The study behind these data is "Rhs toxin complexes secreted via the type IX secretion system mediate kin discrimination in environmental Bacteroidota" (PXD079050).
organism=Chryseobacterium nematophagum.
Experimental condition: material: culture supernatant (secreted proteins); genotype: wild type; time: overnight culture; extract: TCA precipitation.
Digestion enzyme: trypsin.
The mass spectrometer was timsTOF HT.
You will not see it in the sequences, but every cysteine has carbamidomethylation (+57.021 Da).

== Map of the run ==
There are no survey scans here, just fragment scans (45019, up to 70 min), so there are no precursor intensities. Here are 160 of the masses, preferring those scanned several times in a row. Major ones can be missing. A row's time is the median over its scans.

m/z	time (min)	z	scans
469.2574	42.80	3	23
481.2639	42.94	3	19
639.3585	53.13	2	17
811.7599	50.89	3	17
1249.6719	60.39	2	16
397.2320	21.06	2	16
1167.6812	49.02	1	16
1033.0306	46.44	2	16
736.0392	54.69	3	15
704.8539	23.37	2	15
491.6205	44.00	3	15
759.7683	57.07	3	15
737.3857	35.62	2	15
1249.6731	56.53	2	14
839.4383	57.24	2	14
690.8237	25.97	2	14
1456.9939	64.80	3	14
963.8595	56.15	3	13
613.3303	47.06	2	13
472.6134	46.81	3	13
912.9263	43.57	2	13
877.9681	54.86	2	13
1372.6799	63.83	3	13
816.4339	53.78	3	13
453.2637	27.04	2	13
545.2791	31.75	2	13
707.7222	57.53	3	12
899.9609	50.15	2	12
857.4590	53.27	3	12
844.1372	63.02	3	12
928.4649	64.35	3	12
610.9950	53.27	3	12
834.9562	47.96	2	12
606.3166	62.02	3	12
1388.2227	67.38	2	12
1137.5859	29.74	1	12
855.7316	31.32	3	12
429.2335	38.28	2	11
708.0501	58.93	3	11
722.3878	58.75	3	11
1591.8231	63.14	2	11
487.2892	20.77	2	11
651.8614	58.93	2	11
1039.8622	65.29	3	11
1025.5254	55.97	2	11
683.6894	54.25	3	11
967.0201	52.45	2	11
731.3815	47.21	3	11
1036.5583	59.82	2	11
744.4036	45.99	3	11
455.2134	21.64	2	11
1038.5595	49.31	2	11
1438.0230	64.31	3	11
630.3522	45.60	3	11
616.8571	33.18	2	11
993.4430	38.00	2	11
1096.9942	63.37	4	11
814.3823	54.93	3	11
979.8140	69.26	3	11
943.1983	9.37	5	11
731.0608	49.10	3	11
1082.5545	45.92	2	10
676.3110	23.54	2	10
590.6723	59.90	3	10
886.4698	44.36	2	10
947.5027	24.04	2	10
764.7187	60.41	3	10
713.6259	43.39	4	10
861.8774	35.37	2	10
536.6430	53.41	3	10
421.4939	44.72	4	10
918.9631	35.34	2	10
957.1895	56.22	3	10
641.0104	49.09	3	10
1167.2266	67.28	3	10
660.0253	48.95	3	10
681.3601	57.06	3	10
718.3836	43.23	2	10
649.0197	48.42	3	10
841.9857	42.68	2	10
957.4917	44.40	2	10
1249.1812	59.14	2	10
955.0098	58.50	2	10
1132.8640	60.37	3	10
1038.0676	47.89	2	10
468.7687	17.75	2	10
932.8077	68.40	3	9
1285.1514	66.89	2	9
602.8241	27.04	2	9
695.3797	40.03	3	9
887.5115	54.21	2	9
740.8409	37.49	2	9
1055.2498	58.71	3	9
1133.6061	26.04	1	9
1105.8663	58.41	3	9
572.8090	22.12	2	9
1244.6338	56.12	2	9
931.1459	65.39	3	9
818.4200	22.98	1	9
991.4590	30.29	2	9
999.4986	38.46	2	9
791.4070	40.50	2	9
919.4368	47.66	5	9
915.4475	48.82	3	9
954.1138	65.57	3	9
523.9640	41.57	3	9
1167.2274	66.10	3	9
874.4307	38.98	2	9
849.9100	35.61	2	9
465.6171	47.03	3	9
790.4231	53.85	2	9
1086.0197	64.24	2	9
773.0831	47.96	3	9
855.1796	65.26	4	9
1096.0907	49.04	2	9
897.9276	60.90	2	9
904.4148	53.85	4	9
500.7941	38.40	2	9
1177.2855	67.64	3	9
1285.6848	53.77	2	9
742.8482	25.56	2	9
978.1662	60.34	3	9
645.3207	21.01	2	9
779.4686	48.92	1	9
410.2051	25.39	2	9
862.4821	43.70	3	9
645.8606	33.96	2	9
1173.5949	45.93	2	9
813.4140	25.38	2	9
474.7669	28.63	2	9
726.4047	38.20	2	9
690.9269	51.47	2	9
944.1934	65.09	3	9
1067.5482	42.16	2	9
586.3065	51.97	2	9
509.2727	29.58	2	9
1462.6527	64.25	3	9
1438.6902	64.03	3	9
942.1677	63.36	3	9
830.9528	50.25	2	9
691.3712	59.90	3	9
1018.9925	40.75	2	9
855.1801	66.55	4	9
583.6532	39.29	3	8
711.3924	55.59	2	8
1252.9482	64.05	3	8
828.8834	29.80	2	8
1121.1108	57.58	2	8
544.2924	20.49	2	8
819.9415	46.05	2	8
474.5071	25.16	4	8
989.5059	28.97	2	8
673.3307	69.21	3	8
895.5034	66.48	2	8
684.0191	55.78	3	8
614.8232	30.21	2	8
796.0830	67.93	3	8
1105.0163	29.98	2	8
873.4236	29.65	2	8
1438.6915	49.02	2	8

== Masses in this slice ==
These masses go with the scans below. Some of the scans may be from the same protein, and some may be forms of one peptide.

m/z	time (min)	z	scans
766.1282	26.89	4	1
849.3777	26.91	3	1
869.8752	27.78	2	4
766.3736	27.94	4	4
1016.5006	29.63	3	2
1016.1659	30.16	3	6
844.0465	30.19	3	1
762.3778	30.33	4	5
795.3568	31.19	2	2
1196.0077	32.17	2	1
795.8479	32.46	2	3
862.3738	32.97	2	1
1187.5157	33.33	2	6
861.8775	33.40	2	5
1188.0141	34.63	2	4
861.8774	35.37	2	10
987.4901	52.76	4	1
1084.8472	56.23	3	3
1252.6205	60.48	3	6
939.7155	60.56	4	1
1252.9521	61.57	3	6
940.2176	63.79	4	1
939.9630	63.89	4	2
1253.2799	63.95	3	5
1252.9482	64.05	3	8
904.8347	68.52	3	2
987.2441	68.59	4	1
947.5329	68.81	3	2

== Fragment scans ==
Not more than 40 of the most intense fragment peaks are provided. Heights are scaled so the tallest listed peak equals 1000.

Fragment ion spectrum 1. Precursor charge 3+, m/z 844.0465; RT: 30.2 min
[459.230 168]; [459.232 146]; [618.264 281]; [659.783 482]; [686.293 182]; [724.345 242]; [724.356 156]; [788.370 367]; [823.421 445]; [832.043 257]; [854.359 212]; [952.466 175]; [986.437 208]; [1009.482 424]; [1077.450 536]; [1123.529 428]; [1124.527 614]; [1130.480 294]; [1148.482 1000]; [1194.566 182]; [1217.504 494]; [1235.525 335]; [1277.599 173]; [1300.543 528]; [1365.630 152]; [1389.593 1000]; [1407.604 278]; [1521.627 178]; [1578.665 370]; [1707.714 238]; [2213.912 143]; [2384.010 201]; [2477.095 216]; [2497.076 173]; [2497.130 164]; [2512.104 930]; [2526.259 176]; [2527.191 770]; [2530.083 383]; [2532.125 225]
Call: RNSTPTMCEASTANGEVEDYAVK
Posterior probability: 0.99
Source protein: T9SS C-terminal target domain-containing protein (D1632_17425, A0A3M7L956)
What each peak is: 459.232: b(4) | 618.264: b(11)(2+) | 659.783: b(12)-18(2+) | 724.356: y(6) | 788.370: b(7) | 823.421: y(7) | 854.359: b(16)(2+) | 952.466: y(8) | 1009.482: y(9) | 1077.450: b(9) | 1123.529: y(10) | 1130.480: y(21)(2+) | 1148.482: b(10) | 1194.566: y(11) | 1217.504: b(11)-18 | 1235.525: b(11) | 1277.599: y(12)-18 | 1365.630: y(13)-17 | 1389.593: b(13)-18 | 1407.604: b(13) | 1521.627: b(14) | 1578.665: b(15) | 1707.714: b(16) | 2213.912: b(20) | 2384.010: b(22)

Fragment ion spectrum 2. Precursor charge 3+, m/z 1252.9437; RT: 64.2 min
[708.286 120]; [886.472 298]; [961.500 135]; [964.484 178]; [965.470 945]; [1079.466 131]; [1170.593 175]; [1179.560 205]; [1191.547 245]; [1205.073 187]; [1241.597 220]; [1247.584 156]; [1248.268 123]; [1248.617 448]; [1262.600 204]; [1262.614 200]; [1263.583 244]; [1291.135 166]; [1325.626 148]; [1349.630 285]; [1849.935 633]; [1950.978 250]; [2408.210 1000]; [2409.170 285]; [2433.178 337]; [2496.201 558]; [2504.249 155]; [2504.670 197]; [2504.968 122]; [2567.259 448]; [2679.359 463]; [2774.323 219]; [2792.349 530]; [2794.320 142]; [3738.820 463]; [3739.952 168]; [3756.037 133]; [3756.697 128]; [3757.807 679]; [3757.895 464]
Call: N(deam)GTFEASEQILASPTSTATPVTNLFDVPSTAYNGVR
Posterior probability: 0.45
Source protein: T9SS C-terminal target domain-containing protein (D1632_17425, A0A3M7L956), if the peptide is right
What each peak is: 708.286: b(7) | 964.484: y(9) | 1191.547: b(11) | 1262.600: b(12) | 1325.626: y(12) | 1349.630: b(13) | 1849.935: y(17) | 1950.978: y(18) | 2408.210: y(23) | 2679.359: y(26)

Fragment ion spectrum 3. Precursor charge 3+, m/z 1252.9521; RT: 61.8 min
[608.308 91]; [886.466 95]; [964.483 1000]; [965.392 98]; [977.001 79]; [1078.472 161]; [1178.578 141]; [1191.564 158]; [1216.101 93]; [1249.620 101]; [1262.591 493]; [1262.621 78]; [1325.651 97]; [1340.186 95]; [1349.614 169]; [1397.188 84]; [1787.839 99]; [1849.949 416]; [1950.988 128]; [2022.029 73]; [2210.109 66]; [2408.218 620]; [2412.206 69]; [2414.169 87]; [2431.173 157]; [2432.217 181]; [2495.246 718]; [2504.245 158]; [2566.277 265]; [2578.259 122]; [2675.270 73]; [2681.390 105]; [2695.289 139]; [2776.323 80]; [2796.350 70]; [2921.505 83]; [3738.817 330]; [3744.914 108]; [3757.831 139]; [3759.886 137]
Call: NGTFEASEQ(deam)ILASPTSTATPVTNLFDVPSTAYNGVR
Posterior probability: 0.60
Runners-up: N(deam)GTFEASEQILASPTSTATPVTNLFDVPSTAYNGVR (0.20)
The fragments leave the site open.
Source protein: T9SS C-terminal target domain-containing protein (D1632_17425, A0A3M7L956), if the peptide is right
What each peak is for the first candidate: 608.308: y(5) | 964.483: y(9) | 965.392: b(9) | 1078.472: b(10) | 1178.578: y(11) | 1191.564: b(11) | 1262.591: b(12) | 1325.651: y(12) | 1340.186: y(26)(2+) | 1349.614: b(13) | 1849.949: y(17) | 1950.988: y(18) | 2022.029: y(19) | 2210.109: y(21) | 2408.218: y(23) | 2414.169: b(24)-18 | 2432.217: b(24) | 2495.246: y(24) | 2566.277: y(25) | 2776.323: b(27)-17 | 2921.505: y(28)

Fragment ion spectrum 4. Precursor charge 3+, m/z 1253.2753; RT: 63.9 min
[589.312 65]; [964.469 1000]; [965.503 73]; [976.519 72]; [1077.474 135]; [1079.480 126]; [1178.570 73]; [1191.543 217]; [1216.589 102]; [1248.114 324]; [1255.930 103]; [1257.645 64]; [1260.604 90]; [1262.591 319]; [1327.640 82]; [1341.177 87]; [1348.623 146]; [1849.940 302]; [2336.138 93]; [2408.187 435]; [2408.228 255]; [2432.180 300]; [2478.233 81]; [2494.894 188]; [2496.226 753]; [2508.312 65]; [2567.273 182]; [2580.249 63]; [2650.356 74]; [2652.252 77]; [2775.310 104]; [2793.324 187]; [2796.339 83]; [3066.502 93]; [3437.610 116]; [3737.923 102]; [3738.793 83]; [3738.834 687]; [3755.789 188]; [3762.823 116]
Call: none found

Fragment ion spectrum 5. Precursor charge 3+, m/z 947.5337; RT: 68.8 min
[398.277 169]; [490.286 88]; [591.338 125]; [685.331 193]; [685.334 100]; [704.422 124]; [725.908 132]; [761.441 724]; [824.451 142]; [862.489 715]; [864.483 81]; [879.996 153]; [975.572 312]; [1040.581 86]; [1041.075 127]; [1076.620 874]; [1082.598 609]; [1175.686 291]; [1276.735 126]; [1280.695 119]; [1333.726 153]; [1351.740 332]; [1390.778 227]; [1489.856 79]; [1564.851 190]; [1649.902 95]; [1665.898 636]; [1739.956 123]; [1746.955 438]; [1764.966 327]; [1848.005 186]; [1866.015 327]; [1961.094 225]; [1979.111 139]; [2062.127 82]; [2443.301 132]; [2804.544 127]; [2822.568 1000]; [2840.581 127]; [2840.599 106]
Call: KVGIPSWTNVPTAVNTVTLTGLTELTK
Posterior probability: 0.99
Source protein: T9SS C-terminal target domain-containing protein (D1632_17425, A0A3M7L956)
What each peak is: 398.277: b(4) | 490.286: y(4) | 591.338: y(5) | 685.331: internal-PSWTNV | 704.422: y(6) | 725.908: b(14)(2+) | 761.441: y(7) | 824.451: b(16)-18(2+) | 862.489: y(8) | 879.996: y(17)(2+) | 975.572: y(9) | 1040.581: b(20)(2+) | 1041.075: b(20)(2+) isotope | 1076.620: y(10) | 1082.598: b(10) | 1175.686: y(11) | 1276.735: y(12) | 1280.695: b(12) | 1333.726: b(13)-18 | 1351.740: b(13) | 1390.778: y(13) | 1489.856: y(14) | 1564.851: b(15) | 1665.898: b(16) | 1746.955: b(17)-18 | 1764.966: b(17) | 1848.005: b(18)-18 | 1866.015: b(18) | 1961.094: b(19)-18 | 1979.111: b(19) | 2062.127: b(20)-18 | 2443.301: y(23) | 2840.581: prec

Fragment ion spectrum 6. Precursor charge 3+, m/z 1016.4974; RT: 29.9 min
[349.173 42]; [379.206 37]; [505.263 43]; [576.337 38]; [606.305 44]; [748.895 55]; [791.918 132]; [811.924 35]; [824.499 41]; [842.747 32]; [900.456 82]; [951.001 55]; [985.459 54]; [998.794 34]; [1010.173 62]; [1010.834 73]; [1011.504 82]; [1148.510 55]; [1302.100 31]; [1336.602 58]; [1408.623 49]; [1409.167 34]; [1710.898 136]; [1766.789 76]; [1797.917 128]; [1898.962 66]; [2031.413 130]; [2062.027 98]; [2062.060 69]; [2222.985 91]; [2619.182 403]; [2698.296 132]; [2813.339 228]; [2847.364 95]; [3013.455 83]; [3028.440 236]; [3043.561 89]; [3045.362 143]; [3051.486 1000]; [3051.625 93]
Call: VTVKPNGKPVMENTSGASTYTDYTGVN(deam)SK isolated at M+1
Posterior probability: 0.90
Source protein: T9SS C-terminal target domain-containing protein (D1632_17425, A0A3M7L956)
What each peak is: 349.173: y(3) | 505.263: y(5) | 576.337: b(11)(2+) | 606.305: y(6) | 791.918: b(15)(2+) | 811.924: b(16)-17(2+) | 824.499: b(8) | 985.459: y(9) | 1010.173: prec-18(3+) | 1148.510: y(10) | 1336.602: y(12) | 1710.898: b(17) | 1766.789: y(17) | 1797.917: b(18) | 1898.962: b(19) | 2062.027: b(20) | 2222.985: y(21) | 2619.182: y(25) | 2698.296: b(26) | 2813.339: b(27)

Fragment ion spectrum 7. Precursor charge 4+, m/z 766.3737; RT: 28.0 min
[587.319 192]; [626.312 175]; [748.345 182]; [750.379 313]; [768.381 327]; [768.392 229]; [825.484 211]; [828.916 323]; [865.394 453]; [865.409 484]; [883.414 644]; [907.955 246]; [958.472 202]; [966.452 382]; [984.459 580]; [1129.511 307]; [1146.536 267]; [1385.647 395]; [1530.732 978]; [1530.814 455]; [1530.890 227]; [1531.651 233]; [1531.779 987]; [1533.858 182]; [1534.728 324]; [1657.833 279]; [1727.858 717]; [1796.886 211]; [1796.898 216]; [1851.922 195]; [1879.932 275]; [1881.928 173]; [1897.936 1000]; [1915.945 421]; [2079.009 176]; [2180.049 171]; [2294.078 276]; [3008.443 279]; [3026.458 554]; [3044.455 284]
Call: VTVKPN(deam)GKPVM(ox)ENTSGASTYTDYTGVNSK
Posterior probability: 0.80
Source protein: T9SS C-terminal target domain-containing protein (D1632_17425, A0A3M7L956), if the peptide is right
What each peak is: 587.319: y(6)-18 | 750.379: y(7)-18 | 768.392: y(7) | 825.484: b(8) | 828.916: b(16)(2+) | 865.409: y(8)-18 | 883.414: y(8) | 907.955: b(18)(2+) | 958.472: b(19)(2+) | 966.452: y(9)-18 | 984.459: y(9) | 1129.511: y(10)-18 | 1727.858: b(17) | 1796.886: b(18)-18 | 1897.936: b(19)-18 | 1915.945: b(19) | 2079.009: b(20) | 2180.049: b(21)

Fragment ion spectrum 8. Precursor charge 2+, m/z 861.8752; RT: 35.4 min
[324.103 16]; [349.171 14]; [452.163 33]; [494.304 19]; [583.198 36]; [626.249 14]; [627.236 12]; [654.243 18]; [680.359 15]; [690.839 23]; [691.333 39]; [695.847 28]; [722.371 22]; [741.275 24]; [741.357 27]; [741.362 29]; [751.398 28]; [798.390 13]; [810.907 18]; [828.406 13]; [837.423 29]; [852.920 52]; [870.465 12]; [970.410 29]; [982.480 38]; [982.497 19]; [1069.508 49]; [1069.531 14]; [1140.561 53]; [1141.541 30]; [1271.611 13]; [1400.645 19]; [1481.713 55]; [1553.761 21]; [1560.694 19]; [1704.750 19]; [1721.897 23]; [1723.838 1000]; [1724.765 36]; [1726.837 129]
Call: YCQMASGSSAGEFISK
Posterior probability: 0.99
Source protein: T9SS C-terminal target domain-containing protein (D1632_17425, A0A3M7L956)
What each peak is: 324.103: b(2) | 452.163: b(3) | 494.304: y(4) | 583.198: b(4) | 626.249: a(5) | 654.243: b(5) | 680.359: y(6) | 691.333: y(14)-18(2+) | 741.275: b(6) | 751.398: y(7) | 982.480: y(10) | 1069.508: y(11) | 1140.561: y(12) | 1271.611: y(13)

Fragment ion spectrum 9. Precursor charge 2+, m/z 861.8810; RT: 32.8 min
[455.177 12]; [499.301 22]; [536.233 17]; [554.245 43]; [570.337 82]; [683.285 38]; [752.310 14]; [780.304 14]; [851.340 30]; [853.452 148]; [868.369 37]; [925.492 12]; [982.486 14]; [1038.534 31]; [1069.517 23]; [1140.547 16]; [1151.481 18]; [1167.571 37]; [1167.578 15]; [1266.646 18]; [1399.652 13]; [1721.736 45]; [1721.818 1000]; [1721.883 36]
Same precursor as scan 8, but 3 min earlier. The peaks in common include scan 8's y(10), y(11) and y(12).
Call: YCQMASGSSAGEFISK
Posterior probability: 0.90
Source protein: T9SS C-terminal target domain-containing protein (D1632_17425, A0A3M7L956)
What each peak is: 982.486: y(10) | 1069.517: y(11) | 1140.547: y(12) | 1399.652: y(14)

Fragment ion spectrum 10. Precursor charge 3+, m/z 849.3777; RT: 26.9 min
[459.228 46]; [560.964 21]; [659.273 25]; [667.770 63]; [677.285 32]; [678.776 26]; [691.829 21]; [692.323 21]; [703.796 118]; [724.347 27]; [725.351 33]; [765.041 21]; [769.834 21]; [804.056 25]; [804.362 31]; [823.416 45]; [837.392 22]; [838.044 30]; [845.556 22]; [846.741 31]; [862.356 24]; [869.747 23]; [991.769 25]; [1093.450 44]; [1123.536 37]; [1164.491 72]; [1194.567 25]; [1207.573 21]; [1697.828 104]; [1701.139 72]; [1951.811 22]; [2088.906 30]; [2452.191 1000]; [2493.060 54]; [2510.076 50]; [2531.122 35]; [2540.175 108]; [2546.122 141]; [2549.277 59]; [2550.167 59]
Relative to scan 1, this peptide measures about 15.99 Da heavier. The peaks in common include scan 1's b(4), y(6), y(7), y(10) and y(11). Moved by the same mass, divided by the ion's charge: that scan's b(7) to 804.362, b(9) to 1093.450, b(10) to 1164.491, b(16)(2+) to 862.356.
Call: RNSTPTM(ox)CEASTANGEVEDYAVK
Posterior probability: 0.90
Source protein: T9SS C-terminal target domain-containing protein (D1632_17425, A0A3M7L956)
What each peak is: 459.228: b(4) | 667.770: b(12)-18(2+) | 691.829: y(13)(2+) | 703.796: b(13)-17(2+) | 724.347: y(6) | 804.362: b(7) | 823.416: y(7) | 862.356: b(16)(2+) | 1093.450: b(9) | 1123.536: y(10) | 1164.491: b(10) | 1194.567: y(11) | 1951.811: b(18) | 2546.122: prec

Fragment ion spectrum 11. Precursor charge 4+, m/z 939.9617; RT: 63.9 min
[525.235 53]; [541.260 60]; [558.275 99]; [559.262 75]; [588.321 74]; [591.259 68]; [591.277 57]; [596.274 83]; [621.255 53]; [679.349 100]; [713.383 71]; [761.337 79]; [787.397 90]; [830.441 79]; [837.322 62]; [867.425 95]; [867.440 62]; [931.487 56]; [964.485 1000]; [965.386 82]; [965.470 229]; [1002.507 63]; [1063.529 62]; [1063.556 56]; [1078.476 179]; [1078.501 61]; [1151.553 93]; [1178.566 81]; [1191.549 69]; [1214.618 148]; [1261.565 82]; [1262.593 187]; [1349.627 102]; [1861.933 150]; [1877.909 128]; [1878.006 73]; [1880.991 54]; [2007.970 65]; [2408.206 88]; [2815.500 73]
Call: N(deam)GTFEASEQILASPTSTATPVTNLFDVPSTAYNGVR
Posterior probability: 0.75
Source protein: T9SS C-terminal target domain-containing protein (D1632_17425, A0A3M7L956), if the peptide is right
What each peak is: 591.277: y(5)-17 | 621.255: b(6) | 679.349: y(6) | 837.322: b(8) | 867.425: y(8) | 964.485: y(9) | 965.386: b(9) | 1002.507: y(19)-18(2+) | 1063.556: y(10) | 1078.476: b(10) | 1178.566: y(11) | 1191.549: b(11) | 1262.593: b(12) | 1349.627: b(13) | 2408.206: y(23)

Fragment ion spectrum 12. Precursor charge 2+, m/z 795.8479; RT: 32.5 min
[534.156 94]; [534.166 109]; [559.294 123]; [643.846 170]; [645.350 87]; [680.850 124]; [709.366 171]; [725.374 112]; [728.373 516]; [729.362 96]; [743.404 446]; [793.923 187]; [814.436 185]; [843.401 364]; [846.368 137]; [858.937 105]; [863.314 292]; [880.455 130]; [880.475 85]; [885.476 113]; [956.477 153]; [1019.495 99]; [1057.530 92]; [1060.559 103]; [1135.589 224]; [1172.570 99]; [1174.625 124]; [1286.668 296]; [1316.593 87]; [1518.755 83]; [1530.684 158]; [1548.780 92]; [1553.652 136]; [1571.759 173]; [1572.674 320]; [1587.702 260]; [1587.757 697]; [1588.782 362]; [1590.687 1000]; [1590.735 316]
Call: CNGSDTIN(deam)PWSNPK
Posterior probability: 0.90
Source protein: T9SS C-terminal target domain-containing protein (D1632_17425, A0A3M7L956)
What each peak is: 534.166: b(5) | 728.373: y(6) | 843.401: y(7) | 863.314: b(8) | 956.477: y(8) | 1057.530: y(9) | 1172.570: y(10) | 1316.593: y(12) | 1590.687: prec

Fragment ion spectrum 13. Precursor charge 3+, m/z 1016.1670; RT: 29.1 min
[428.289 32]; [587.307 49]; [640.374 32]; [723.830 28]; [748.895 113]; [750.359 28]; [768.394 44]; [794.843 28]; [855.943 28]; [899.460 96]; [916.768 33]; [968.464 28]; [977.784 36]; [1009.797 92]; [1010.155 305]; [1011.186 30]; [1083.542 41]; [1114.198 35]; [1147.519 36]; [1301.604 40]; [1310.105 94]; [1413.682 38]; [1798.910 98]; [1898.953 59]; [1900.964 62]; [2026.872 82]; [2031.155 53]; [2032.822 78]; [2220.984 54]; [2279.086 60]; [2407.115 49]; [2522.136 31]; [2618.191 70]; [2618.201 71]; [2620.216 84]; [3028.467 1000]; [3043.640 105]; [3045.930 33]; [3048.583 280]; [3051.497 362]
Call: VTVKPN(deam)GKPVMENTSGASTYTDYTGVNSK
Posterior probability: 0.85
Source protein: T9SS C-terminal target domain-containing protein (D1632_17425, A0A3M7L956)
What each peak is: 428.289: b(4) | 640.374: b(6) | 723.830: y(14)-17(2+) | 748.895: b(14)(2+) | 768.394: y(7) | 1010.155: prec-18(3+) | 1147.519: y(10) | 1301.604: y(25)-17(2+) | 1310.105: y(25)(2+) | 1798.910: b(18) | 2279.086: b(22) | 2407.115: y(23) | 2522.136: y(24)

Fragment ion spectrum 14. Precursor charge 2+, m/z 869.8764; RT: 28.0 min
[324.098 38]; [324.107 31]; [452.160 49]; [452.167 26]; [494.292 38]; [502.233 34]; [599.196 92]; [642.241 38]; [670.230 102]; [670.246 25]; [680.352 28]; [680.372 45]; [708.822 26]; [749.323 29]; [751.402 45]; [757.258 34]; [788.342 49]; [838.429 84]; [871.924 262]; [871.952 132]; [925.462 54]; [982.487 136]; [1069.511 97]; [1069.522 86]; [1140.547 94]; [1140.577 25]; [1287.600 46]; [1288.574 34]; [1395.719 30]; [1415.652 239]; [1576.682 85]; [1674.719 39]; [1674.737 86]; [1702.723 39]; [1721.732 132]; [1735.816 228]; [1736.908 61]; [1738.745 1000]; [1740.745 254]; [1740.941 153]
Relative to scan 9, the neutral mass is about 15.99 Da heavier. Recurring here: that scan's y(10), y(11) and y(12). Moved by the same mass: that scan's y(14) to 1415.652.
Call: YCQM(ox)ASGSSAGEFISK
Posterior probability: 0.99
Source protein: T9SS C-terminal target domain-containing protein (D1632_17425, A0A3M7L956)
What each peak is: 324.098: b(2) | 452.160: b(3) | 494.292: y(4) | 599.196: b(4) | 642.241: a(5) | 670.230: b(5) | 680.352: y(6) | 751.402: y(7) | 757.258: b(6) | 788.342: y(15)(2+) | 838.429: y(8) | 925.462: y(9) | 982.487: y(10) | 1069.511: y(11) | 1140.547: y(12) | 1287.600: y(13) | 1415.652: y(14) | 1738.745: prec

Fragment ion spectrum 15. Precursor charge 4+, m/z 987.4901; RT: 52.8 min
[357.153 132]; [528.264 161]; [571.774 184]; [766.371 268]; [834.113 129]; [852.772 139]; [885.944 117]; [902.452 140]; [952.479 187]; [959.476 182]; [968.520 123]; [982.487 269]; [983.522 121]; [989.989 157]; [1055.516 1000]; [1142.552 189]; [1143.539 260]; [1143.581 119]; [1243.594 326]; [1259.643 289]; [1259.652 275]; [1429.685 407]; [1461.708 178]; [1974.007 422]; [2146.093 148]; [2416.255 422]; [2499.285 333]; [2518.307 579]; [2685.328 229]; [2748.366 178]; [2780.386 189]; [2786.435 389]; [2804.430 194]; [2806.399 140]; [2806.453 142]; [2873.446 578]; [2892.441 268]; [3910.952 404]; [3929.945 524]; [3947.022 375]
Call: LRPCNTTVPGAPTVSGITHN(deam)AASITWTSPGDTTYFVR
Posterior probability: 0.20
Runners-up: LRPCN(deam)TTVPGAPTVSGITHNAASITWTSPGDTTYFVR (0.15)
The fragments leave the site open.
Source protein: T9SS C-terminal target domain-containing protein (D1632_17425, A0A3M7L956), if the peptide is right
What each peak is for the first candidate: 528.264: y(9)(2+) | 571.774: y(10)(2+) | 1055.516: y(9) | 1142.552: y(10) | 1143.581: b(23)-18(2+) | 1243.594: y(11) | 1259.643: b(25)(2+) | 1429.685: y(12) | 2146.093: b(21) | 2518.307: b(25) | 2780.386: y(26) | 2892.441: b(28)

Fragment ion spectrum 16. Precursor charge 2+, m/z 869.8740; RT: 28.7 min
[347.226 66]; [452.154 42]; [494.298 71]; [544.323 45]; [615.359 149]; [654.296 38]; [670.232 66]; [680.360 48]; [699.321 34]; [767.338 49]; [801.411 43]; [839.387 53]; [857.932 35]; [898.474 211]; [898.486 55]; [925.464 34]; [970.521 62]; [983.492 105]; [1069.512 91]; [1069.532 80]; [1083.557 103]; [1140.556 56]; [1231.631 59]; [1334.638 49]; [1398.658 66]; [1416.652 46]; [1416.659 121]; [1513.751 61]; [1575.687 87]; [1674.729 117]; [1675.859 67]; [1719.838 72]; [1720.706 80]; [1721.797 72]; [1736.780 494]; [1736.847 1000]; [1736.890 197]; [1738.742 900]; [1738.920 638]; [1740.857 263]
Same precursor as scan 14. The peaks in common include that scan's b(3), b(5), y(4), y(6), y(9), y(11) and y(12).
Call: YCQM(ox)ASGSSAGEFISK
Posterior probability: 0.90
Source protein: T9SS C-terminal target domain-containing protein (D1632_17425, A0A3M7L956)
What each peak is: 347.226: y(3) | 452.154: b(3) | 494.298: y(4) | 670.232: b(5) | 680.360: y(6) | 699.321: y(14)-18(2+) | 925.464: y(9) | 1069.512: y(11) | 1140.556: y(12) | 1575.687: y(15) | 1738.742: prec

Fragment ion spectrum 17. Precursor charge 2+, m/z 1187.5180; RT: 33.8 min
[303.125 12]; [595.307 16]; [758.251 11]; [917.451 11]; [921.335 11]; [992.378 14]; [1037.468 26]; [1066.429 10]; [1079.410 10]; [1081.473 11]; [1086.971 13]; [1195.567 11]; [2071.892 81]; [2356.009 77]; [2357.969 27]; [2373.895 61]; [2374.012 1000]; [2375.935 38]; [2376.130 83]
Against scan 1, the neutral mass is about 156.10 Da lighter. Shifted by that mass: scan 1's b(9) to 921.335 (b(8) here), b(10) to 992.378 (b(9) here), b(11) to 1079.410 (b(10) here).
Call: NSTPTMCEASTANGEVEDYAVK
Posterior probability: 0.90
Source protein: T9SS C-terminal target domain-containing protein (D1632_17425, A0A3M7L956)
What each peak is: 595.307: y(5) | 921.335: b(8) | 992.378: b(9) | 1079.410: b(10) | 1086.971: y(20)(2+) | 2071.892: y(19) | 2374.012: prec

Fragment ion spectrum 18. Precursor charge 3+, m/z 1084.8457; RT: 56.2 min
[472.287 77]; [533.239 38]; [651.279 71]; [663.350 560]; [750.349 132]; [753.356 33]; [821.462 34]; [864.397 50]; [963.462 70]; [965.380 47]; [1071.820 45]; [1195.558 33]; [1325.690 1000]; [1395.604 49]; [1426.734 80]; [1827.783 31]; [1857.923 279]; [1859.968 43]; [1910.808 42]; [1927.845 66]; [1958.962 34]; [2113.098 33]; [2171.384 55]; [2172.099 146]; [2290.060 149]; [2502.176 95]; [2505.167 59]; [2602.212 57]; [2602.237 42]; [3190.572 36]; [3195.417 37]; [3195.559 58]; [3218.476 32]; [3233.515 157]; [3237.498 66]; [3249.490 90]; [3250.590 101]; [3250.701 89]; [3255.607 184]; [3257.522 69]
Call: YEMQVVNVCNGTPGNYTPPYFFTTPTVR
Posterior probability: 0.90
Source protein: T9SS C-terminal target domain-containing protein (D1632_17425, A0A3M7L956)
What each peak is: 472.287: y(4) | 533.239: internal-PGNYT | 651.279: b(5) | 663.350: y(11)(2+) | 750.349: b(6) | 753.356: internal-PPYFFT | 821.462: y(7) | 864.397: b(7) | 963.462: b(8) | 1325.690: y(11) | 1395.604: b(12) | 1426.734: y(12) | 1857.923: y(16) | 1910.808: b(17)-17 | 1927.845: b(17) | 1958.962: y(17) | 2290.060: y(20) | 2602.237: y(23)

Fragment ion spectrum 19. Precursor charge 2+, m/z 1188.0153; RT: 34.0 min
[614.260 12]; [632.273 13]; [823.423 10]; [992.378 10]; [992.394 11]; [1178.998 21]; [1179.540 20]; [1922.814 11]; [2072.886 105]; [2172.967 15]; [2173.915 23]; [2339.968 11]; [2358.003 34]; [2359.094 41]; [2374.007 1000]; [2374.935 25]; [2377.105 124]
Call: NSTPTMCEASTAN(deam)GEVEDYAVK
Posterior probability: 0.50
Source protein: T9SS C-terminal target domain-containing protein (D1632_17425, A0A3M7L956), if the peptide is right
What each peak is: 614.260: b(6)-18 | 632.273: b(6) | 823.423: y(7) | 992.378: b(9) | 1178.998: prec-18(2+) | 2072.886: y(19) | 2173.915: y(20)

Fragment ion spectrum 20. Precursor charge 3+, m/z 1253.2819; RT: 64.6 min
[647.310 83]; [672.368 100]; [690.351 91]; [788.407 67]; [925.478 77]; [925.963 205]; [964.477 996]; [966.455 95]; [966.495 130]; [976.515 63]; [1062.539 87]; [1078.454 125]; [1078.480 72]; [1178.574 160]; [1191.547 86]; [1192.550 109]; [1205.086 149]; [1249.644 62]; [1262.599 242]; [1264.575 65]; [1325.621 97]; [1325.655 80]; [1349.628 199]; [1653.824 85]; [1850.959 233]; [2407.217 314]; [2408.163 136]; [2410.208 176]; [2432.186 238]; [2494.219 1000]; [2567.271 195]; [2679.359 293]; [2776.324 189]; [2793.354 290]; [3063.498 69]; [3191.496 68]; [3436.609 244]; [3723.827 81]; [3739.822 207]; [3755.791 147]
Call: N(deam)GTFEASEQILASPTSTATPVTN(deam)LFDVPSTAYNGVR
Posterior probability: 0.45
Runners-up: NGTFEASEQ(deam)ILASPTSTATPVTN(deam)LFDVPSTAYNGVR (0.20); NGTFEASEQ(deam)ILASPTSTATPVTNLFDVPSTAYNGVR isolated at M+1 (0.10)
Source protein: T9SS C-terminal target domain-containing protein (D1632_17425, A0A3M7L956), if the peptide is right
What each peak is for the first candidate: 925.963: y(17)(2+) | 964.477: y(9) | 1062.539: y(20)(2+) | 1078.480: b(10) | 1178.574: y(11) | 1191.547: b(11) | 1192.550: b(11) isotope | 1205.086: y(23)(2+) | 1262.599: b(12) | 1325.655: y(12) | 1349.628: b(13) | 1850.959: y(17) | 2567.271: y(25) | 2776.324: b(27)-18

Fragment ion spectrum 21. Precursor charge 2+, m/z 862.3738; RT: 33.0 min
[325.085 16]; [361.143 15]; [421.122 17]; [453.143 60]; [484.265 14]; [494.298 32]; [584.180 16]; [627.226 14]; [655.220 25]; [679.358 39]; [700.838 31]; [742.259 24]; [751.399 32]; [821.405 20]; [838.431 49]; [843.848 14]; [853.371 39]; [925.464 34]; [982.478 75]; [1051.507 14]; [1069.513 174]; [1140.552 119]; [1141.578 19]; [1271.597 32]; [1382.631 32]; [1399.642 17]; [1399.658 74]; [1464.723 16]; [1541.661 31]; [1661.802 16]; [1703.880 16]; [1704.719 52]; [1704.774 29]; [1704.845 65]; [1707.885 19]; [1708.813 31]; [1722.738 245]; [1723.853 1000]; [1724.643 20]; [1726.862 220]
Call: no peptide assigned

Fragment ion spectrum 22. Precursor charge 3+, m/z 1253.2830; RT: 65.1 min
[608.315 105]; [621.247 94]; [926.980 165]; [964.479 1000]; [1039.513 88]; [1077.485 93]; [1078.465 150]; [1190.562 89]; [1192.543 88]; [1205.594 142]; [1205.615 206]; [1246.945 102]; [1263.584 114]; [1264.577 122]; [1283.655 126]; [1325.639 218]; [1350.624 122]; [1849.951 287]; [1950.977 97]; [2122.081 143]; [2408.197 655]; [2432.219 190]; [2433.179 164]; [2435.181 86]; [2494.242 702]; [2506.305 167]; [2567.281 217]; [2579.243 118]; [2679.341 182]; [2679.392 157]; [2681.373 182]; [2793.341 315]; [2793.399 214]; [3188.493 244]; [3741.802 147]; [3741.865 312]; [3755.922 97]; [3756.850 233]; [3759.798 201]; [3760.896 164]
Call: N(deam)GTFEASEQILASPTSTATPVTNLFDVPSTAYNGVR isolated at M+1
Posterior probability: 0.40
Runners-up: N(deam)GTFEASEQ(deam)ILASPTSTATPVTNLFDVPSTAYNGVR (0.35)
A deamidated peptide is hard to tell from a heavier isotope of the unmodified one.
Source protein: T9SS C-terminal target domain-containing protein (D1632_17425, A0A3M7L956), if the peptide is right
What each peak is for the first candidate: 608.315: y(5) | 621.247: b(6) | 964.479: y(9) | 1078.465: b(10) | 1246.945: prec-18(3+) | 1283.655: y(25)(2+) | 1325.639: y(12) | 1849.951: y(17) | 1950.977: y(18) | 2408.197: y(23) | 2432.219: b(24) | 2579.243: b(25) | 2679.341: y(26) | 2793.341: b(27)

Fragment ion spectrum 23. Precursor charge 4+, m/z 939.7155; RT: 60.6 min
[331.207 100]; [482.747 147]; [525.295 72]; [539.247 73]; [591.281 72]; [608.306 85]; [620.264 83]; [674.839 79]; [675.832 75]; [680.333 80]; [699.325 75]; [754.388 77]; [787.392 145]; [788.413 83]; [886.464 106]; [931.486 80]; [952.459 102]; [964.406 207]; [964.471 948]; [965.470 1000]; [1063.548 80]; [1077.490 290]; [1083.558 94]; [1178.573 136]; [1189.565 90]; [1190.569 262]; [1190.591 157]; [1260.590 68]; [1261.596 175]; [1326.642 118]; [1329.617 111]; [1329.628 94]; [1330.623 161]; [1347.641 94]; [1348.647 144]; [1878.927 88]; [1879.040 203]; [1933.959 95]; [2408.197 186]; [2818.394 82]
Call: NGTFEASEQILASPTSTATPVTNLFDVPSTAYNGVR
Posterior probability: 0.90
Source protein: T9SS C-terminal target domain-containing protein (D1632_17425, A0A3M7L956)
What each peak is: 331.207: y(3) | 482.747: y(9)(2+) | 591.281: y(5)-17 | 608.306: y(5) | 620.264: b(6) | 964.406: b(9) | 964.471: y(9) | 965.470: y(9) isotope | 1063.548: y(10) | 1077.490: b(10) | 1178.573: y(11) | 1190.569: b(11) | 1261.596: b(12) | 1330.623: b(13)-18 | 1348.647: b(13) | 1933.959: y(18)-17 | 2408.197: y(23)

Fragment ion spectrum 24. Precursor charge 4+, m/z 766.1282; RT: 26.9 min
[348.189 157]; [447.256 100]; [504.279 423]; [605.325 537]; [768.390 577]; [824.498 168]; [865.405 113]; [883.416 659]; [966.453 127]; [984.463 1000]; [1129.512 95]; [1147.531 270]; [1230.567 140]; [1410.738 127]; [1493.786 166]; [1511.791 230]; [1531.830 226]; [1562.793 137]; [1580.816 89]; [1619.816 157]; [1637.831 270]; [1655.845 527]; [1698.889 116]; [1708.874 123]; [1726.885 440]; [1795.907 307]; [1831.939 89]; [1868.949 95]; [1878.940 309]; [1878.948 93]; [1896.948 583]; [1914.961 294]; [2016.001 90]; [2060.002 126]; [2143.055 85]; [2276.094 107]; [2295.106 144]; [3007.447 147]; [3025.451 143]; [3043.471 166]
Call: VTVKPNGKPVM(ox)ENTSGASTYTDYTGVNSK
Posterior probability: 0.90
Source protein: T9SS C-terminal target domain-containing protein (D1632_17425, A0A3M7L956)
What each peak is: 348.189: y(3) | 447.256: y(4) | 504.279: y(5) | 605.325: y(6) | 768.390: y(7) | 824.498: b(8) | 865.405: y(8)-18 | 883.416: y(8) | 966.453: y(9)-18 | 984.463: y(9) | 1129.512: y(10)-18 | 1147.531: y(10) | 1230.567: y(11)-18 | 1410.738: b(13) | 1493.786: b(14)-18 | 1511.791: b(14) | 1580.816: b(15)-18 | 1637.831: b(16)-18 | 1655.845: b(16) | 1698.889: a(17) | 1708.874: b(17)-18 | 1726.885: b(17) | 1795.907: b(18)-18 | 1896.948: b(19)-18 | 1914.961: b(19) | 2060.002: b(20)-18 | 2276.094: b(22)-18

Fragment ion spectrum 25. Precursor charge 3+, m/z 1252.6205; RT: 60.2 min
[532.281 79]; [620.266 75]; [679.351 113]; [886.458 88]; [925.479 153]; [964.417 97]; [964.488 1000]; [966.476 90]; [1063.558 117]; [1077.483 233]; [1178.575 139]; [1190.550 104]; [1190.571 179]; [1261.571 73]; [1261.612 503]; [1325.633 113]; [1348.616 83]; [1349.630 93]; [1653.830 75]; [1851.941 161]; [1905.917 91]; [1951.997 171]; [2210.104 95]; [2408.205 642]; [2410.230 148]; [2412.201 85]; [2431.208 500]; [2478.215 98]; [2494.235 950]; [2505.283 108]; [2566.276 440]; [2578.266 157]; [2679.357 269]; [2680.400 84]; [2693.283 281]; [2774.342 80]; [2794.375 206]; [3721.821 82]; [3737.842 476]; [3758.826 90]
Same neutral mass as scan 23, at another charge and at about the same time. Recurring here: that scan's b(9), b(10), b(11), b(12), y(9), y(10), y(11) and y(23).
Call: NGTFEASEQILASPTSTATPVTNLFDVPSTAYNGVR
Posterior probability: 0.90
Source protein: T9SS C-terminal target domain-containing protein (D1632_17425, A0A3M7L956)
What each peak is: 532.281: y(10)(2+) | 620.266: b(6) | 679.351: y(6) | 925.479: y(17)(2+) | 964.417: b(9) | 964.488: y(9) | 1063.558: y(10) | 1077.483: b(10) | 1178.575: y(11) | 1190.571: b(11) | 1261.612: b(12) | 1325.633: y(12) | 1348.616: b(13) | 1349.630: b(13) isotope | 1653.830: y(15) | 2210.104: y(21) | 2408.205: y(23) | 2431.208: b(24) | 2478.215: y(24)-17 | 2566.276: y(25) | 2578.266: b(25) | 2679.357: y(26) | 2693.283: b(26) | 2774.342: b(27)-18

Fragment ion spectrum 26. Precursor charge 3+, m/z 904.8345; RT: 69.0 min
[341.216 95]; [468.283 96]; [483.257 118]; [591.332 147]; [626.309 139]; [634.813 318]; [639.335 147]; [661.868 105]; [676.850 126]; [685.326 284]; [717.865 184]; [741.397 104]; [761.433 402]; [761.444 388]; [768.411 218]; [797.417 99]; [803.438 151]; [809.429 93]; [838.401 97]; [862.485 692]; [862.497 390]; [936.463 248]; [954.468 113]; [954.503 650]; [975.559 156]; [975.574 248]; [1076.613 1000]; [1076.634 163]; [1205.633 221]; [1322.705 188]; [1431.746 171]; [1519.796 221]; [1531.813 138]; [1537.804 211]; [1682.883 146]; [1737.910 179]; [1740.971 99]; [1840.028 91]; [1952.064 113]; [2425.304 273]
Against scan 5, the neutral mass is about 128.10 Da lighter. Shared peaks include that scan's y(5), y(7), y(8), y(9) and y(10). Moved by the same mass: scan 5's b(10) to 954.503 (b(9) here), b(16) to 1537.804 (b(15) here), b(18) to 1737.910 (b(17) here).
Call: VGIPSWTNVPTAVNTVTLTGLTELTK
Posterior probability: 0.90
Source protein: T9SS C-terminal target domain-containing protein (D1632_17425, A0A3M7L956)
What each peak is: 483.257: internal-PTAVN | 591.332: y(5) | 685.326: internal-PSWTNV | 741.397: b(7) | 761.444: y(7) | 838.401: b(8)-17 | 862.485: y(8) | 954.503: b(9) | 975.574: y(9) | 1076.613: y(10) | 1205.633: b(12)-18 | 1322.705: b(13) | 1519.796: b(15)-18 | 1537.804: b(15) | 1737.910: b(17) | 1740.971: y(17)-18 | 1840.028: y(18)-18 | 1952.064: b(19) | 2425.304: y(23)-18

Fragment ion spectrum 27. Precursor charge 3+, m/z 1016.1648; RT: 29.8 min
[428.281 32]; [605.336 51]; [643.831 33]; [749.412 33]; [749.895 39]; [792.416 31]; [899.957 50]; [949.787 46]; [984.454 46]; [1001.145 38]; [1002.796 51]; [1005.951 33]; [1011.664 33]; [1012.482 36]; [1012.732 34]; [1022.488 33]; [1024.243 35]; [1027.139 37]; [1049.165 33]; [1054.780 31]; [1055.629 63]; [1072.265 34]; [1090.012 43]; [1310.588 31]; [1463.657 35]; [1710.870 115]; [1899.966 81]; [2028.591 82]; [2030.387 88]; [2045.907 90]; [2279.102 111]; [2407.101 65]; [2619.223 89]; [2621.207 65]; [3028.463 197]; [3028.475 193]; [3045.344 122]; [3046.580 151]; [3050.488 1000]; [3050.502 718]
The same precursor as scan 13. Recurring here: scan 13's b(4), b(22) and y(23).
Call: VTVKPN(deam)GKPVMENTSGASTYTDYTGVNSK
Posterior probability: 0.75
Runners-up: VTVKPNGKPVMEN(deam)TSGASTYTDYTGVNSK (0.10)
The fragments leave the site open.
Source protein: T9SS C-terminal target domain-containing protein (D1632_17425, A0A3M7L956)
What each peak is for the first candidate: 428.281: b(4) | 605.336: y(6) | 792.416: b(15)(2+) | 899.957: b(18)(2+) | 984.454: y(9) | 1463.657: y(14) | 1899.966: b(19) | 2279.102: b(22) | 2407.101: y(23) | 2619.223: y(25)

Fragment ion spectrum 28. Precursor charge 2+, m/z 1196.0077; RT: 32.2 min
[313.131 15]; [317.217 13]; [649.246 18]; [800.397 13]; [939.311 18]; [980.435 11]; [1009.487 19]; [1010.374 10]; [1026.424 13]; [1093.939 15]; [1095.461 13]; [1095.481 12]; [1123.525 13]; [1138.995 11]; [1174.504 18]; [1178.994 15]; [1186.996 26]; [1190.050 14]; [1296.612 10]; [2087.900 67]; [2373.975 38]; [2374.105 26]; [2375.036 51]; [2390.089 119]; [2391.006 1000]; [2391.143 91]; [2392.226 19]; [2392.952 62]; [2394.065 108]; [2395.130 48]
Call: N(deam)STPTM(ox)CEASTANGEVEDYAVK
Posterior probability: 0.25
Runners-up: NSTPTM(ox)CEASTAN(deam)GEVEDYAVK (0.10)
The fragments leave the site open.
Source protein: T9SS C-terminal target domain-containing protein (D1632_17425, A0A3M7L956), if the peptide is right
What each peak is for the first candidate: 317.217: y(3) | 649.246: b(6) | 1009.487: y(9) | 1123.525: y(10) | 1186.996: prec-18(2+) | 2087.900: y(19) | 2391.006: prec

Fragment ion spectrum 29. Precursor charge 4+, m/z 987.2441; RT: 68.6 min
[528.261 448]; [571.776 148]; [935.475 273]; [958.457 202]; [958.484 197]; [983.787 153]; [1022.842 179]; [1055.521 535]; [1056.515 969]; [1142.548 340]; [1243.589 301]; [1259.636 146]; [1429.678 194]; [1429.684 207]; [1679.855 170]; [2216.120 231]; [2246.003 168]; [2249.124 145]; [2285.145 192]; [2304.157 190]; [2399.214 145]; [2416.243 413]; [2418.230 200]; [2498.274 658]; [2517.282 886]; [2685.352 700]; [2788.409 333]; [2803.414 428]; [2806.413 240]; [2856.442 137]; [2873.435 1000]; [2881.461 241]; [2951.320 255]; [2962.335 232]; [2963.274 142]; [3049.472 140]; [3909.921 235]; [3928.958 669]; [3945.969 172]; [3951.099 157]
Call: LRPCNTTVPGAPTVSGITHNAASITWTSPGDTTYFVR
Posterior probability: 0.60
Source protein: T9SS C-terminal target domain-containing protein (D1632_17425, A0A3M7L956), if the peptide is right
What each peak is: 528.261: y(9)(2+) | 571.776: y(10)(2+) | 935.475: b(27)(3+) | 958.457: y(8) | 1055.521: y(9) | 1142.548: y(10) | 1243.589: y(11) | 1429.678: y(12) | 2216.120: b(22) | 2285.145: b(23)-18 | 2399.214: b(24)-17 | 2416.243: b(24) | 2517.282: b(25) | 2685.352: b(26)-18 | 2873.435: b(28)-18 | 3945.969: prec

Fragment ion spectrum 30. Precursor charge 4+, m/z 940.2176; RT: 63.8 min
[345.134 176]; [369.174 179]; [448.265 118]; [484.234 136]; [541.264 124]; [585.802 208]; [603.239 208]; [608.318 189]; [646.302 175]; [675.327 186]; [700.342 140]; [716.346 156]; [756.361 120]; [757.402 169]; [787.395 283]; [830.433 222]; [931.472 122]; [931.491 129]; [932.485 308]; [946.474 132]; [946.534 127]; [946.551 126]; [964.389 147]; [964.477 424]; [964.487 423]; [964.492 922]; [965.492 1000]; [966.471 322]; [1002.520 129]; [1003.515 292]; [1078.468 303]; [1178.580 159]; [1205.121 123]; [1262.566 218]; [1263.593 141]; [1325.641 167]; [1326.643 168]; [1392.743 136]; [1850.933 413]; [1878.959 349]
Call: N(deam)GTFEASEQILASPTSTATPVTNLFDVPSTAYNGVR isolated at M+1
Posterior probability: 0.20
Runners-up: NGTFEASEQILASPTSTATPVTN(deam)LFDVPSTAYNGVR isolated at M+1 (0.15); NGTFEASEQ(deam)ILASPTSTATPVTN(deam)LFDVPSTAYNGVR (0.05); N(deam)GTFEASEQILASPTSTATPVTN(deam)LFDVPSTAYNGVR (0.05)
Source protein: T9SS C-terminal target domain-containing protein (D1632_17425, A0A3M7L956), if the peptide is right
What each peak is for the first candidate: 603.239: b(6)-18 | 608.318: y(5) | 946.474: y(9)-18 | 964.487: y(9) | 965.492: y(9) isotope | 1002.520: y(19)-18(2+) | 1078.468: b(10) | 1178.580: y(11) | 1262.566: b(12) | 1325.641: y(12) | 1326.643: y(12) isotope

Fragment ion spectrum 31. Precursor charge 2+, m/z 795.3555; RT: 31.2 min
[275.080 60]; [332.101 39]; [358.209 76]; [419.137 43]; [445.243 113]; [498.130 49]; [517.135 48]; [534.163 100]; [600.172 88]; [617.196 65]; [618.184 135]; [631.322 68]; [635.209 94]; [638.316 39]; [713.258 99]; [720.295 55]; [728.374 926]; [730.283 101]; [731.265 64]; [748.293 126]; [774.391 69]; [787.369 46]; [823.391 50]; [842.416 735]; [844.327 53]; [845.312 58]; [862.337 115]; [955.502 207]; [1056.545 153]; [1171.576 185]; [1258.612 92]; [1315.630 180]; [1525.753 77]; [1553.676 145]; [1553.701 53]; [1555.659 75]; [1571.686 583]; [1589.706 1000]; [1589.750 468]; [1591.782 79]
Relative to scan 12, the neutral mass is about 0.98 Da lighter. Shared peaks include that scan's b(5) and y(6). Moved by the same mass: that scan's b(8) to 862.337, y(7) to 842.416, y(8) to 955.502, y(9) to 1056.545, y(10) to 1171.576.
Call: CNGSDTINPWSNPK
Posterior probability: 0.99
Source protein: T9SS C-terminal target domain-containing protein (D1632_17425, A0A3M7L956)
What each peak is: 275.080: b(2) | 332.101: b(3) | 358.209: y(3) | 419.137: b(4) | 445.243: y(4) | 517.135: b(5)-17 | 534.163: b(5) | 617.196: b(6)-18 | 618.184: b(6)-17 | 631.322: y(5) | 635.209: b(6) | 720.295: a(7) | 728.374: y(6) | 730.283: b(7)-18 | 731.265: b(7)-17 | 748.293: b(7) | 842.416: y(7) | 844.327: b(8)-18 | 845.312: b(8)-17 | 862.337: b(8) | 955.502: y(8) | 1056.545: y(9) | 1171.576: y(10) | 1258.612: y(11) | 1315.630: y(12) | 1589.706: prec

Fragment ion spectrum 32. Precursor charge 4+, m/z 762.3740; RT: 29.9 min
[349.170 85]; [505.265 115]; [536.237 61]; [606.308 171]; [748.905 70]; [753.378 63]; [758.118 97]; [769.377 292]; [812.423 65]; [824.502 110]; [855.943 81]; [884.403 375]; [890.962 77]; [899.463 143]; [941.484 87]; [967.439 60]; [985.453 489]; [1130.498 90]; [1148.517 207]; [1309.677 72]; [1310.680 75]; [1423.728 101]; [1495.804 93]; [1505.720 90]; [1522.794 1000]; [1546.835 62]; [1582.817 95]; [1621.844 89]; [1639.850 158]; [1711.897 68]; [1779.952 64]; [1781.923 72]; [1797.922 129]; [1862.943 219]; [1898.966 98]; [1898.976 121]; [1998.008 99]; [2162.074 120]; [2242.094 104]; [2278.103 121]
Call: VTVKPNGKPVMENTSGASTYTDYTGVN(deam)SK
Posterior probability: 0.85
Source protein: T9SS C-terminal target domain-containing protein (D1632_17425, A0A3M7L956)
What each peak is: 349.170: y(3) | 505.265: y(5) | 606.308: y(6) | 758.118: prec-17(4+) | 769.377: y(7) | 824.502: b(8) | 855.943: b(17)(2+) | 884.403: y(8) | 890.962: b(18)-17(2+) | 899.463: b(18)(2+) | 941.484: b(19)-17(2+) | 967.439: y(9)-18 | 985.453: y(9) | 1130.498: y(10)-18 | 1148.517: y(10) | 1495.804: b(14) | 1582.817: b(15) | 1621.844: b(16)-18 | 1639.850: b(16) | 1797.922: b(18) | 1898.966: b(19) | 2278.103: b(22)

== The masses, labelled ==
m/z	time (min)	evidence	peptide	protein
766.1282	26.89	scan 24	VTVKPNGKPVM(ox)ENTSGASTYTDYTGVNSK	T9SS C-terminal target domain-containing protein (A0A3M7L956)
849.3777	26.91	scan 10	RNSTPTM(ox)CEASTANGEVEDYAVK	T9SS C-terminal target domain-containing protein (A0A3M7L956)
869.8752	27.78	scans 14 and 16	YCQM(ox)ASGSSAGEFISK	T9SS C-terminal target domain-containing protein (A0A3M7L956)
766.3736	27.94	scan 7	VTVKPN(deam)GKPVM(ox)ENTSGASTYTDYTGVNSK (uncertain)	T9SS C-terminal target domain-containing protein (A0A3M7L956), if the peptide is right
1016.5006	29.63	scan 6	VTVKPNGKPVMENTSGASTYTDYTGVN(deam)SK isolated at M+1	T9SS C-terminal target domain-containing protein (A0A3M7L956)
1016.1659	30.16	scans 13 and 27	VTVKPN(deam)GKPVMENTSGASTYTDYTGVNSK	T9SS C-terminal target domain-containing protein (A0A3M7L956)
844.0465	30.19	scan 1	RNSTPTMCEASTANGEVEDYAVK	T9SS C-terminal target domain-containing protein (A0A3M7L956)
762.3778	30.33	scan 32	VTVKPNGKPVMENTSGASTYTDYTGVN(deam)SK	T9SS C-terminal target domain-containing protein (A0A3M7L956)
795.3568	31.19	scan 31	CNGSDTINPWSNPK	T9SS C-terminal target domain-containing protein (A0A3M7L956)
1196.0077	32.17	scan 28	N(deam)STPTM(ox)CEASTANGEVEDYAVK (only a guess)	T9SS C-terminal target domain-containing protein (A0A3M7L956), if the peptide is right
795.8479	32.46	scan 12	CNGSDTIN(deam)PWSNPK	T9SS C-terminal target domain-containing protein (A0A3M7L956)
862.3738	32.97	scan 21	unlabelled	-
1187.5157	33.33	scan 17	NSTPTMCEASTANGEVEDYAVK	T9SS C-terminal target domain-containing protein (A0A3M7L956)
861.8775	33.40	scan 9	YCQMASGSSAGEFISK	T9SS C-terminal target domain-containing protein (A0A3M7L956)
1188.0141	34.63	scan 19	NSTPTMCEASTAN(deam)GEVEDYAVK (only a guess)	T9SS C-terminal target domain-containing protein (A0A3M7L956), if the peptide is right
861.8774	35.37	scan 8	YCQMASGSSAGEFISK	T9SS C-terminal target domain-containing protein (A0A3M7L956)
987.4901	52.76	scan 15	LRPCNTTVPGAPTVSGITHN(deam)AASITWTSPGDTTYFVR (only a guess)	T9SS C-terminal target domain-containing protein (A0A3M7L956), if the peptide is right
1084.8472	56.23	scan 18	YEMQVVNVCNGTPGNYTPPYFFTTPTVR	T9SS C-terminal target domain-containing protein (A0A3M7L956)
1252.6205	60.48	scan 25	NGTFEASEQILASPTSTATPVTNLFDVPSTAYNGVR	T9SS C-terminal target domain-containing protein (A0A3M7L956)
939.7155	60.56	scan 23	NGTFEASEQILASPTSTATPVTNLFDVPSTAYNGVR	T9SS C-terminal target domain-containing protein (A0A3M7L956)
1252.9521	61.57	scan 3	NGTFEASEQ(deam)ILASPTSTATPVTNLFDVPSTAYNGVR (uncertain)	T9SS C-terminal target domain-containing protein (A0A3M7L956), if the peptide is right
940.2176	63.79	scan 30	N(deam)GTFEASEQILASPTSTATPVTNLFDVPSTAYNGVR isolated at M+1 (only a guess)	T9SS C-terminal target domain-containing protein (A0A3M7L956), if the peptide is right
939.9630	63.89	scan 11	N(deam)GTFEASEQILASPTSTATPVTNLFDVPSTAYNGVR (uncertain)	T9SS C-terminal target domain-containing protein (A0A3M7L956), if the peptide is right
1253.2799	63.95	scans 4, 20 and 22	N(deam)GTFEASEQILASPTSTATPVTN(deam)LFDVPSTAYNGVR (only a guess)	T9SS C-terminal target domain-containing protein (A0A3M7L956), if the peptide is right
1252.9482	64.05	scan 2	N(deam)GTFEASEQILASPTSTATPVTNLFDVPSTAYNGVR (only a guess)	T9SS C-terminal target domain-containing protein (A0A3M7L956), if the peptide is right
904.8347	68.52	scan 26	VGIPSWTNVPTAVNTVTLTGLTELTK	T9SS C-terminal target domain-containing protein (A0A3M7L956)
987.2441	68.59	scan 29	LRPCNTTVPGAPTVSGITHNAASITWTSPGDTTYFVR (uncertain)	T9SS C-terminal target domain-containing protein (A0A3M7L956), if the peptide is right
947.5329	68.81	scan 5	KVGIPSWTNVPTAVNTVTLTGLTELTK	T9SS C-terminal target domain-containing protein (A0A3M7L956)

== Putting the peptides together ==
- Scans 1, 5, 6, 8, 9, 10, 12, 13, 14, 16, 17, 18, 23, 24, 25, 26, 27, 31 and 32: 9 peptides of T9SS C-terminal target domain-containing protein (D1632_17425, A0A3M7L956). These scans cover residues 915-950, 960-982, 1158-1171 and 1214-1313 of its 1504 residues. Scans 2, 3, 7, 11, 15, 19, 20, 22, 28, 29 and 30 may belong here too.